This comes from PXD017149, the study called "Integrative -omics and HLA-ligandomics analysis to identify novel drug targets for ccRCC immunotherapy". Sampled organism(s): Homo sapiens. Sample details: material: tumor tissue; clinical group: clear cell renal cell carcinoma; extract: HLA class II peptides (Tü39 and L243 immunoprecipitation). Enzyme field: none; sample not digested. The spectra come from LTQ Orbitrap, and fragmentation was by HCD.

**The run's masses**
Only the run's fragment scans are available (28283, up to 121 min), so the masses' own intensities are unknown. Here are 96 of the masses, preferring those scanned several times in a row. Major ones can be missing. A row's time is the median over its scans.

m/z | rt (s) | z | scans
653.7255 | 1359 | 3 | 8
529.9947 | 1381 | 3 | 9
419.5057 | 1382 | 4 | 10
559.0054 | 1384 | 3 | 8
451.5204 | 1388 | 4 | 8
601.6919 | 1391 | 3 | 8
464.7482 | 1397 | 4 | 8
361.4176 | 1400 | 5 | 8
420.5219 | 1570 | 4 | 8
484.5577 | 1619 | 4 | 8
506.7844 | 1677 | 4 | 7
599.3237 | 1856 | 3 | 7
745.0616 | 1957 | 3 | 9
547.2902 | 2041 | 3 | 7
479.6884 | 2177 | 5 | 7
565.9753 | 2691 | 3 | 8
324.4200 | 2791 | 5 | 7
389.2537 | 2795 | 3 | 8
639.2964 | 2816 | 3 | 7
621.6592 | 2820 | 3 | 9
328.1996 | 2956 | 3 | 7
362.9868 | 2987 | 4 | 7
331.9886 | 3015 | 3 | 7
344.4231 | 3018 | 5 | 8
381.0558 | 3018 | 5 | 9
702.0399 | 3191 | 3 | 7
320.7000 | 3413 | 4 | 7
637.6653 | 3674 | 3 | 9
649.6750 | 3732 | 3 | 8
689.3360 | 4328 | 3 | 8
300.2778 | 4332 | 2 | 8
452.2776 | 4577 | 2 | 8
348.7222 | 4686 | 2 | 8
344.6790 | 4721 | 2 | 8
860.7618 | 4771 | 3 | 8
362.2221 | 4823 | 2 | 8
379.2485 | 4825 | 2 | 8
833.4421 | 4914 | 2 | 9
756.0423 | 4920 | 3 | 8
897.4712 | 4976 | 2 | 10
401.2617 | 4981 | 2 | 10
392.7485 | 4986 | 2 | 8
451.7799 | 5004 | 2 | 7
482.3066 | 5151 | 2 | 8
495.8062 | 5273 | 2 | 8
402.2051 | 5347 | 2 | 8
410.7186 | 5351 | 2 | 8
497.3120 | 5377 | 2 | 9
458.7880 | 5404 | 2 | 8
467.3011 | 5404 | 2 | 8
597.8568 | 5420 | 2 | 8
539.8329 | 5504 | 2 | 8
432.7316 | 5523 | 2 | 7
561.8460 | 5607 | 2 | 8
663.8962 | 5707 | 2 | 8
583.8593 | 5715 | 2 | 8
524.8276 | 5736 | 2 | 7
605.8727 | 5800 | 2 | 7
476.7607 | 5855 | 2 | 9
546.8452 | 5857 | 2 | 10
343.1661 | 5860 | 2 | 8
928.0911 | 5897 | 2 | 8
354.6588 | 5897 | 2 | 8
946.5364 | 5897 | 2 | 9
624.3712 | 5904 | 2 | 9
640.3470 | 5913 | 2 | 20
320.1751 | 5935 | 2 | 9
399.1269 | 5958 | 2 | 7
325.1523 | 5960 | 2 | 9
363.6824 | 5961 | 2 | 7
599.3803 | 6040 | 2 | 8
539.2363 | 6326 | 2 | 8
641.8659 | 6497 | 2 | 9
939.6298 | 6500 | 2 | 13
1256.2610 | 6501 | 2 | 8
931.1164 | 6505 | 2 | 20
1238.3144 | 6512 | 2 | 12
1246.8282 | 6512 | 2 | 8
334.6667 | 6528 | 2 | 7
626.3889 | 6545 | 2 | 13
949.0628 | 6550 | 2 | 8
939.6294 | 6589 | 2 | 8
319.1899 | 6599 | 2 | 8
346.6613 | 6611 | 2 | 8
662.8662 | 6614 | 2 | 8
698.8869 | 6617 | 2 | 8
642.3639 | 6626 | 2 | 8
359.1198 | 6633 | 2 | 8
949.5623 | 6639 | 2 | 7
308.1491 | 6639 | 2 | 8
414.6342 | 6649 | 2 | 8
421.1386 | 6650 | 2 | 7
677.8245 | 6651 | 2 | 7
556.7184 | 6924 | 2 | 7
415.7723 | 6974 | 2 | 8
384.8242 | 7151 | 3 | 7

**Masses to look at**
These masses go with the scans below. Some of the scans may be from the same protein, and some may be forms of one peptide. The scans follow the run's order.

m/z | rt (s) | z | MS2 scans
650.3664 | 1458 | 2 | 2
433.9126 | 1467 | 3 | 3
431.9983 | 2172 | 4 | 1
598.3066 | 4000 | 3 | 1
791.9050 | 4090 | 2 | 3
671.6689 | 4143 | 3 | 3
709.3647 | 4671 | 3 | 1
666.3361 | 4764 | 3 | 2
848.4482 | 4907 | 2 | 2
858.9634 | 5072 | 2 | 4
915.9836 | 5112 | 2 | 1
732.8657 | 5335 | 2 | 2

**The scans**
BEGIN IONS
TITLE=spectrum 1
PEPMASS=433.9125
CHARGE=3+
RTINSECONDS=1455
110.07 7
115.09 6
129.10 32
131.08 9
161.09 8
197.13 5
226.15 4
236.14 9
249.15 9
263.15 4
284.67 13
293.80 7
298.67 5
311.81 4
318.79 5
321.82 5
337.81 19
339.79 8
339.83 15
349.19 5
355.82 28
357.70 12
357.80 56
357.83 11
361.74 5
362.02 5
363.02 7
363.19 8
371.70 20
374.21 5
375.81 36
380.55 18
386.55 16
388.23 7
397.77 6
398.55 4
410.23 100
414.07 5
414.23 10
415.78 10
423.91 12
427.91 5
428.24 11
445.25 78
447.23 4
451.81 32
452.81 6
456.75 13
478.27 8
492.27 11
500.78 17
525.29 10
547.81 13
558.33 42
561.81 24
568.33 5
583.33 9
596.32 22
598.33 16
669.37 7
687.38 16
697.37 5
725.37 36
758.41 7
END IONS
Candidate peptides:
1) SARRAAELGARAA, probability 0.99
Ions assigned: 131.08 a2, 161.09 y2, 236.14 b4²⁺, 263.15 b5-NH3²⁺, 298.67 b6-NH3²⁺, 363.19 b7-NH3²⁺, 371.70 b7²⁺, 388.23 y4, 427.91 parent-H2O³⁺, 428.24 b8²⁺, 445.25 y5, 456.75 b9²⁺, 492.27 b10²⁺, 525.29 b5-NH3, 558.33 y6, 561.81 b11-NH3²⁺, 596.32 b6-NH3, 598.33 y12-NH3²⁺, 669.37 y7-H2O, 687.38 y7, 725.37 b7-NH3, 758.41 y8

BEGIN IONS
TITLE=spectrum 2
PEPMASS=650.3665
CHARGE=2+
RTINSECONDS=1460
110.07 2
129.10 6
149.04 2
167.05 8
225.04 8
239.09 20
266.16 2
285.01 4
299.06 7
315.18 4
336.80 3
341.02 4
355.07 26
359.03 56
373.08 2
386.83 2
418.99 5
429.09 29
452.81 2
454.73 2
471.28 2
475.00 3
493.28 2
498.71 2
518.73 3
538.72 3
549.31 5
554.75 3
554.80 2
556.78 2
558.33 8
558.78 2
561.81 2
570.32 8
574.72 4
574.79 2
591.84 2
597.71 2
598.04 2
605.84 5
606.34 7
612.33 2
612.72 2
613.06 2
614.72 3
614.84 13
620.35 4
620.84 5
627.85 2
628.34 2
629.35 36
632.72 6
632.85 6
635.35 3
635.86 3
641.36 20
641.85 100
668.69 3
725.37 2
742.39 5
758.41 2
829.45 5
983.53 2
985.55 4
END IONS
Candidate peptides:
1) SARRAAELGARAA, probability 0.99
Ions assigned: 315.18 b3, 471.28 b4, 493.28 y10²⁺, 558.33 y6, 561.81 b11-NH3²⁺, 570.32 b11²⁺, 605.84 b12²⁺, 606.34 b12²⁺ isotope, 641.36 parent-H2O²⁺, 641.85 parent-NH3²⁺, 725.37 b7-NH3, 742.39 b7, 758.41 y8, 829.45 y9, 983.53 b10, 985.55 y10

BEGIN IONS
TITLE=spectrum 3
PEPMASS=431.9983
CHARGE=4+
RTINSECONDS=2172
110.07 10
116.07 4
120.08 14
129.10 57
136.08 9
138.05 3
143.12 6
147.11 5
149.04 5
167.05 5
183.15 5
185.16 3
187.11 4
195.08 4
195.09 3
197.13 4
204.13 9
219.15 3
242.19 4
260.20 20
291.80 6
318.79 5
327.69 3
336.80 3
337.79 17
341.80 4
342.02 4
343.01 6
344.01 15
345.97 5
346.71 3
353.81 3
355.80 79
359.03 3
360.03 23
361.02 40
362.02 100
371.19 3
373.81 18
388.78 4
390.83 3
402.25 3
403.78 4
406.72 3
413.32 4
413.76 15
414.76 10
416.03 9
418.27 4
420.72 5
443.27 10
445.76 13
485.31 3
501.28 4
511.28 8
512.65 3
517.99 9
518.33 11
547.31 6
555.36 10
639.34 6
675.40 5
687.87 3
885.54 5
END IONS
Candidate peptides:
1) TGHM[+15.9949]GKLVPLKETIKG, probability 0.90
Ions assigned: 110.07 imm H, 187.11 y2-NH3, 204.13 y2, 371.19 b7²⁺, 418.27 y4, 420.72 b8²⁺, 443.27 y8²⁺, 547.31 y5, 675.40 y6, 885.54 y8

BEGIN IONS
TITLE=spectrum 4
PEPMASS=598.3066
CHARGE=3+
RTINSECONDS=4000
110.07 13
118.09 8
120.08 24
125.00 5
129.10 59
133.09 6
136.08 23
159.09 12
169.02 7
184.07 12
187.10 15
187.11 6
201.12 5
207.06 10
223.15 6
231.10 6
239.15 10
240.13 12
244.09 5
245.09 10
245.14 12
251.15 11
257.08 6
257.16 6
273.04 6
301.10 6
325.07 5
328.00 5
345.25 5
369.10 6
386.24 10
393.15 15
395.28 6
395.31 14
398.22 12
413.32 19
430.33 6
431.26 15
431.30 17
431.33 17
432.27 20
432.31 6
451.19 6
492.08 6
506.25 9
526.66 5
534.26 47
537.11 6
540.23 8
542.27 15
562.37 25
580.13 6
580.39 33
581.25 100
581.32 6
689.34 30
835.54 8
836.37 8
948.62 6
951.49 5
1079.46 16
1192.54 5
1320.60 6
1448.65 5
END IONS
Candidate peptides:
1) HLSFGFM[+15.9949]QDLQQKVV, probability 0.99
Ions assigned: 110.07 imm H, 118.09 y1, 120.08 imm F, 223.15 a2, 251.15 b2, 345.25 y3, 540.23 b9²⁺, 542.27 b5, 689.34 b6, 836.37 b7, 1079.46 b9, 1192.54 b10, 1320.60 b11, 1448.65 b12

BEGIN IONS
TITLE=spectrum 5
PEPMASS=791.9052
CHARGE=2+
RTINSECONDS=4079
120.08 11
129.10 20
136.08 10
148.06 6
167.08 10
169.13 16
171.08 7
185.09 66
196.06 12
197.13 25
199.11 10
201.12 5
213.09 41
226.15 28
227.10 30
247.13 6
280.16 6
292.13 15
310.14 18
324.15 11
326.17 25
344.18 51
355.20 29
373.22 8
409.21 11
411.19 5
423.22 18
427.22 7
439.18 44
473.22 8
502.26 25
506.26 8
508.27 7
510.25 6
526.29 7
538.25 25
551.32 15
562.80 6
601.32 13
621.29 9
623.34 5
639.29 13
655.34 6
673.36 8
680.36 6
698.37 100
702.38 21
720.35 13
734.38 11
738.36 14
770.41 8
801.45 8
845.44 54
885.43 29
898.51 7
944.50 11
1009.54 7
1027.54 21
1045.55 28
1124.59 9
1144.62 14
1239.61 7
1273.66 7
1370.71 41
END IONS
Candidate peptides:
1) DPPEVTVFPKEPVE, probability 0.99
Ions assigned: 120.08 imm F, 148.06 y1, 169.13 internal PV-CO, 185.09 a2, 197.13 internal PV, 199.11 internal PE-CO, 201.12 internal VT, 213.09 b2, 226.15 internal PK, 227.10 internal PE, 247.13 y2, 292.13 b3-H2O, 310.14 b3, 324.15 internal PPE, 326.17 y3-H2O, 344.18 y3, 355.20 internal PKE, 373.22 internal FPK, 411.19 a4, 423.22 y7²⁺, 427.22 internal PEVT, 439.18 b4, 473.22 y4, 502.26 internal FPKE, 510.25 a5, 526.29 internal PEVTV, 538.25 b5, 551.32 internal PKEPV, 621.29 b6-H2O, 623.34 internal PPEVTV, 639.29 b6, 673.36 internal PEVTVF, 680.36 y6-H2O, 698.37 y6, 720.35 b7-H2O, 734.38 y13²⁺, 738.36 b7, 845.44 y7, 885.43 b8, 944.50 y8, 1027.54 y9-H2O, 1045.55 y9, 1144.62 y10, 1273.66 y11, 1370.71 y12

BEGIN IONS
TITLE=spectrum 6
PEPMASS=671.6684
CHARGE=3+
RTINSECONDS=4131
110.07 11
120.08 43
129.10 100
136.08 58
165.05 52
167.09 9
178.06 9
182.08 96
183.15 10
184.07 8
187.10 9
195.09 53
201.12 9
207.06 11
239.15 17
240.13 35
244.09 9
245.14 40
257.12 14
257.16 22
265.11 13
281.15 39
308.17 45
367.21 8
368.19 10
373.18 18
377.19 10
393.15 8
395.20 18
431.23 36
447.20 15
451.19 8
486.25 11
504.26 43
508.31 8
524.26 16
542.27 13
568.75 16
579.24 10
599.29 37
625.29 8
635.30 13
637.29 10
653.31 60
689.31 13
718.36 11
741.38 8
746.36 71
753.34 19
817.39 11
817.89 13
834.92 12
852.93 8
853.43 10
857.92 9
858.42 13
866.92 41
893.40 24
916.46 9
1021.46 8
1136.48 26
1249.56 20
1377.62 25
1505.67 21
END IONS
Candidate peptides:
1) GHLSFGFM[+15.9949]QDLQQKVVY, probability 0.99
Ions assigned: 110.07 imm H, 120.08 imm F, 136.08 imm Y, 167.09 a2, 182.08 y1, 195.09 b2, 201.12 internal LS, 244.09 internal QD, 257.12 internal QQ, 257.16 internal QK, 281.15 y2, 308.17 b3, 367.21 a4, 377.19 b4-H2O, 395.20 b4, 447.20 b8²⁺, 508.31 y4, 524.26 b5-H2O, 542.27 b5, 568.75 b10²⁺, 599.29 b6, 625.29 b11²⁺, 689.31 b12²⁺, 718.36 a7, 746.36 b7, 753.34 b13²⁺, 817.39 b14²⁺, 817.89 b14²⁺ isotope, 857.92 b15-H2O²⁺, 858.42 b15-H2O²⁺ isotope, 866.92 b15²⁺, 893.40 b8, 916.46 b16²⁺, 1021.46 b9, 1136.48 b10, 1249.56 b11, 1377.62 b12, 1505.67 b13

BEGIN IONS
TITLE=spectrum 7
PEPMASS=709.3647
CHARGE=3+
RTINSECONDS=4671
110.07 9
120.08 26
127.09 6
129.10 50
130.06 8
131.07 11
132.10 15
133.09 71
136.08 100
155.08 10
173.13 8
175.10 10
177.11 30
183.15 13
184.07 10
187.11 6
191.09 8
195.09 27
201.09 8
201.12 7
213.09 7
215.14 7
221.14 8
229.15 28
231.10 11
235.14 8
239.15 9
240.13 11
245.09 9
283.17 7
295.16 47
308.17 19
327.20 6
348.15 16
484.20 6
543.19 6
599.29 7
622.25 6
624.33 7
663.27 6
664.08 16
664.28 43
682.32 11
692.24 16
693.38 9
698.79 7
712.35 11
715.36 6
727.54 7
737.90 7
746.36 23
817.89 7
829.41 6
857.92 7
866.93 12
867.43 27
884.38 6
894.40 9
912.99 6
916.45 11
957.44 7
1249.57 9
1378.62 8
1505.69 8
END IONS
Against scan 6, the neutral mass is about 113.09 Da heavier. Recurring here: scan 6's b2, b3, b6, b7, b11, b13, b15²⁺ and b16²⁺. Moved by the same mass: that scan's y1 to 295.16 (y2 here).
Candidate peptides:
1) GHLSFGFM[+15.9949]QDLQQKVVYL, probability 0.99
Ions assigned: 110.07 imm H, 120.08 imm F, 132.10 y1, 136.08 imm Y, 195.09 b2, 295.16 y2, 308.17 b3, 599.29 b6, 746.36 b7, 857.92 b15-H2O²⁺, 866.93 b15²⁺, 916.45 b16²⁺, 1249.57 b11, 1505.69 b13

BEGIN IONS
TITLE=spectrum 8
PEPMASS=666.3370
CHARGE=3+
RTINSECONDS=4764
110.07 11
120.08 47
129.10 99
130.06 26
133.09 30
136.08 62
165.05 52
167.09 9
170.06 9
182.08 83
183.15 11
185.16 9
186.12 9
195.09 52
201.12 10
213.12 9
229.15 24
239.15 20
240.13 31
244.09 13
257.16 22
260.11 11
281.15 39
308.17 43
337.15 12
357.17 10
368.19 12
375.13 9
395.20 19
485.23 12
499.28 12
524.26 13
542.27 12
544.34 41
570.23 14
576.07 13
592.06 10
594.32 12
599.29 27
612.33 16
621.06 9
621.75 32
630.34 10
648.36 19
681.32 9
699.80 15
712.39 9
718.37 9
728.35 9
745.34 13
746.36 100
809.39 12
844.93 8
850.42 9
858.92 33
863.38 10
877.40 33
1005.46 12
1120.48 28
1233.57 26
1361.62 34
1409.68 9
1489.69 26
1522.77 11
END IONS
Against scan 6, the neutral mass is about 15.99 Da lighter. The peaks in common include that scan's b2, b3, b4, b5, b6, b7, y1 and y2. Shifted by that mass: scan 6's b8 to 877.40, b9 to 1005.46, b10 to 1120.48, b11 to 1233.57, b12 to 1361.62.
Candidate peptides:
1) GHLSFGFMQDLQQKVVY, probability 0.99
Ions assigned: 110.07 imm H, 120.08 imm F, 136.08 imm Y, 167.09 a2, 182.08 y1, 195.09 b2, 201.12 internal LS, 244.09 internal QD, 257.16 internal QK, 260.11 internal MQ, 281.15 y2, 308.17 b3, 357.17 internal QDL, 375.13 internal MQD, 395.20 b4, 485.23 internal QDLQ, 524.26 b5-H2O, 542.27 b5, 599.29 b6, 681.32 b12²⁺, 718.37 a7, 728.35 b7-H2O, 745.34 b13²⁺, 746.36 b7, 809.39 b14²⁺, 858.92 b15²⁺, 877.40 b8, 1005.46 b9, 1120.48 b10, 1233.57 b11, 1361.62 b12, 1489.69 b13

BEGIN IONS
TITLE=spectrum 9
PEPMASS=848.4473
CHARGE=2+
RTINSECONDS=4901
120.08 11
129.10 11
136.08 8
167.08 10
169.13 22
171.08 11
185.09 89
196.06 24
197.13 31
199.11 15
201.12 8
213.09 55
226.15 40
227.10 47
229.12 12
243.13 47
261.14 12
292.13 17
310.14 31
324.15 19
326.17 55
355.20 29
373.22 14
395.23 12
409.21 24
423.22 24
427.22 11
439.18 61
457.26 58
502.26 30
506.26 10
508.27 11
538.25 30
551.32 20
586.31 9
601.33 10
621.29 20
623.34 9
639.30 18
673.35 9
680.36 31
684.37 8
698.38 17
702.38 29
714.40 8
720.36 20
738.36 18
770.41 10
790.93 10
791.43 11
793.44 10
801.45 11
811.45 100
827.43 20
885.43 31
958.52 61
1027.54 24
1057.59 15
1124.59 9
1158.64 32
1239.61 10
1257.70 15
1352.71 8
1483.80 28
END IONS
Against scan 5, the neutral mass is about 113.08 Da heavier. Shared peaks include scan 5's b2, b3, b4, b5, b6, b7 and b8. Shifted by that mass: that scan's y1 to 261.14 (y2 here), y3 to 457.26 (y4 here), y4 to 586.31 (y5 here), y6 to 811.45 (y7 here), y7 to 958.52 (y8 here).
Candidate peptides:
1) DPPEVTVFPKEPVEL, probability 0.99
Ions assigned: 120.08 imm F, 169.13 internal PV-CO, 185.09 a2, 197.13 internal PV, 199.11 internal PE-CO, 201.12 internal VT, 213.09 b2, 226.15 internal PK, 227.10 internal PE, 229.12 internal EV, 243.13 y2-H2O, 261.14 y2, 292.13 b3-H2O, 310.14 b3, 324.15 internal PPE, 326.17 internal PEV, 355.20 internal PKE, 373.22 internal FPK, 423.22 internal PPEV, 427.22 internal PEVT, 439.18 b4, 457.26 y4, 502.26 internal FPKE, 538.25 b5, 551.32 internal PKEPV, 586.31 y5, 621.29 b6-H2O, 623.34 internal PPEVTV, 639.30 b6, 673.35 internal PEVTVF, 680.36 internal PKEPVE, 714.40 y6, 720.36 b7-H2O, 738.36 b7, 790.93 y14²⁺, 791.43 y14²⁺ isotope, 793.44 y7-H2O, 811.45 y7, 885.43 b8, 958.52 y8, 1057.59 y9, 1158.64 y10, 1239.61 b11, 1257.70 y11, 1483.80 y13

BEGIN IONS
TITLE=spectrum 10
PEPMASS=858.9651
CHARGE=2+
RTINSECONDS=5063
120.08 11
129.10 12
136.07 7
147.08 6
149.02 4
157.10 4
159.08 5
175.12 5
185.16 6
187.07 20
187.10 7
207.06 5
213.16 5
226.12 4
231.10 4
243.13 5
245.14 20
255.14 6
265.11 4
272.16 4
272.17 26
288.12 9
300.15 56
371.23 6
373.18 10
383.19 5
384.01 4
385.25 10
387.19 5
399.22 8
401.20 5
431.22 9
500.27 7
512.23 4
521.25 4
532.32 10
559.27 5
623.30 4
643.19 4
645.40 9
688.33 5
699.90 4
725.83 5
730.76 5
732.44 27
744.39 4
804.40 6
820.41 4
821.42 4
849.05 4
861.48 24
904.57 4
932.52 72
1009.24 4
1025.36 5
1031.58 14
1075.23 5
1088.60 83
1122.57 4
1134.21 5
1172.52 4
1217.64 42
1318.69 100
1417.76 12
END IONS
Candidate peptides:
1) GELVTEGVAESLFLPR, probability 0.99
Ions assigned: 120.08 imm F, 129.10 internal GV-CO, 157.10 internal GV, 159.08 a2, 175.12 y1, 185.16 internal LV-CO, 187.07 b2, 213.16 internal LV, 231.10 internal TE, 243.13 internal EL, 255.14 y2-NH3, 272.16 a3, 272.17 y2, 288.12 internal TEG, 300.15 b3, 371.23 a4, 385.25 y3, 387.19 internal VTEG, 399.22 b4, 401.20 internal AESL, 500.27 b5, 532.32 y4, 645.40 y5, 732.44 y6, 861.48 y7, 932.52 y8, 1031.58 y9, 1088.60 y10, 1217.64 y11, 1318.69 y12, 1417.76 y13

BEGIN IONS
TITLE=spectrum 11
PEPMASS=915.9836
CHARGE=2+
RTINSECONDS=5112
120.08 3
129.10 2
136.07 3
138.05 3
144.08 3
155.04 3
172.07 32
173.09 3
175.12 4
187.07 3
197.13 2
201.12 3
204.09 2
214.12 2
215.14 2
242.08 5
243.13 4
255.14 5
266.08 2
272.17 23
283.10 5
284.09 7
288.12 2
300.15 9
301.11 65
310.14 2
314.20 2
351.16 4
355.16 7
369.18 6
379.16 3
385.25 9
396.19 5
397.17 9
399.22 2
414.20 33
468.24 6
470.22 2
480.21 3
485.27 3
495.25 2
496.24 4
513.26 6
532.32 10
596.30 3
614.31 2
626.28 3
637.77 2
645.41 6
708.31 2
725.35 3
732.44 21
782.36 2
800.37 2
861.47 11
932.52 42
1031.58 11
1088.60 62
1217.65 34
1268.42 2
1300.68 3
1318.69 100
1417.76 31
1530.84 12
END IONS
Relative to scan 10, this peptide measures about 114.04 Da heavier. The peaks in common include that scan's y6, y7, y8, y9, y10, y11, y12 and y13. Shifted by that mass: scan 10's b2 to 301.11 (b3 here), b3 to 414.20 (b4 here), b4 to 513.26 (b5 here), b5 to 614.31 (b6 here).
Candidate peptides:
1) NGELVTEGVAESLFLPR, probability 0.99
Ions assigned: 120.08 imm F, 144.08 a2, 155.04 b2-NH3, 172.07 b2, 175.12 y1, 187.07 internal GE, 201.12 internal VT, 215.14 internal EL-CO, 243.13 internal EL, 255.14 y2-NH3, 272.17 y2, 283.10 b3-H2O, 284.09 b3-NH3, 288.12 internal TEG, 300.15 internal GEL, 301.11 b3, 314.20 internal LVT, 385.25 y3, 396.19 b4-H2O, 397.17 b4-NH3, 399.22 internal GELV, 414.20 b4, 485.27 a5, 495.25 b5-H2O, 496.24 b5-NH3, 513.26 b5, 532.32 y4, 596.30 b6-H2O, 614.31 b6, 645.41 y5, 725.35 b7-H2O, 732.44 y6, 782.36 b8-H2O, 800.37 b8, 861.47 y7, 932.52 y8, 1031.58 y9, 1088.60 y10, 1217.65 y11, 1300.68 y12-H2O, 1318.69 y12, 1417.76 y13, 1530.84 y14

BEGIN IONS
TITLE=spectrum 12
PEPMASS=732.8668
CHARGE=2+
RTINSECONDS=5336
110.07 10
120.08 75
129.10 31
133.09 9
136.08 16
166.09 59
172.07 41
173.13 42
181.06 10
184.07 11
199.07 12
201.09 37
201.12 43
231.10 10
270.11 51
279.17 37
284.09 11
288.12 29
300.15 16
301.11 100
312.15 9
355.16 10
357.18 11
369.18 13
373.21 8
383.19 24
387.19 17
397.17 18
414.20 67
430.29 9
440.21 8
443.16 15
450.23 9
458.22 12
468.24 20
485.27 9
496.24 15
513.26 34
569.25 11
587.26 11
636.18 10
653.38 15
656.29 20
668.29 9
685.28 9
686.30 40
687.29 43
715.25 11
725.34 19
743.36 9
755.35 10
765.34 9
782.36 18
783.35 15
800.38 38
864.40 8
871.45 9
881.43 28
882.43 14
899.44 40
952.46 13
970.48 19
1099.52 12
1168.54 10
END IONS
Relative to scan 11, the neutral mass is about 366.23 Da lighter. The peaks in common include that scan's b2, b3, b4, b5 and b8. Moved by the same mass: scan 11's y4 to 166.09 (y1 here), y5 to 279.17 (y2 here), y12 to 952.46 (y9 here).
Candidate peptides:
1) NGELVTEGVAESLF, probability 0.99
Ions assigned: 120.08 imm F, 166.09 y1, 172.07 b2, 173.13 internal VT-CO, 201.09 internal AE, 201.12 internal VT, 231.10 internal TE, 270.11 internal TEG-H2O, 279.17 y2, 284.09 b3-NH3, 288.12 internal TEG, 300.15 internal GEL, 301.11 b3, 357.18 internal EGVA, 387.19 internal VTEG, 397.17 b4-NH3, 414.20 b4, 485.27 a5, 496.24 b5-NH3, 513.26 b5, 725.34 b7-H2O, 743.36 b7, 782.36 b8-H2O, 783.35 b8-NH3, 800.38 b8, 871.45 a9, 881.43 b9-H2O, 899.44 b9, 952.46 y9, 970.48 b10, 1099.52 b11, 1168.54 b12-H2O

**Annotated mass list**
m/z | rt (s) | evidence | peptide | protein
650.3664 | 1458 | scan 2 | SARRAAELGARAA | GSR
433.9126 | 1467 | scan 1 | SARRAAELGARAA | GSR
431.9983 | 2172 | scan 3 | TGHM[+15.9949]GKLVPLKETIKG | ATP5F1B
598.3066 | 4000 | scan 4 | HLSFGFM[+15.9949]QDLQQKVV | CD68
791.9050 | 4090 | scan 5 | DPPEVTVFPKEPVE | HLA-DPA1
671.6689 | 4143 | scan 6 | GHLSFGFM[+15.9949]QDLQQKVVY | CD68
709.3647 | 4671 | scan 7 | GHLSFGFM[+15.9949]QDLQQKVVYL | CD68
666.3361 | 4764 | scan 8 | GHLSFGFMQDLQQKVVY | CD68
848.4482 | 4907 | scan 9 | DPPEVTVFPKEPVEL | HLA-DPA1
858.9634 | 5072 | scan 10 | GELVTEGVAESLFLPR | HLA-DPA1
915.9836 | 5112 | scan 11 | NGELVTEGVAESLFLPR | HLA-DPA1
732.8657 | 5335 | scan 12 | NGELVTEGVAESLF | HLA-DPA1

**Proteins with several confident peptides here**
- Scans 4, 6, 7 and 8: 3 peptides of Macrosialin (CD68, P34810). These scans cover residues 221-238 of its 354 residues.
- Scans 5, 9, 10, 11 and 12: 5 peptides of HLA class II histocompatibility antigen, DP alpha 1 chain (HLA-DPA1, P20036). These scans cover residues 116-130 and 155-171 of its 260 residues.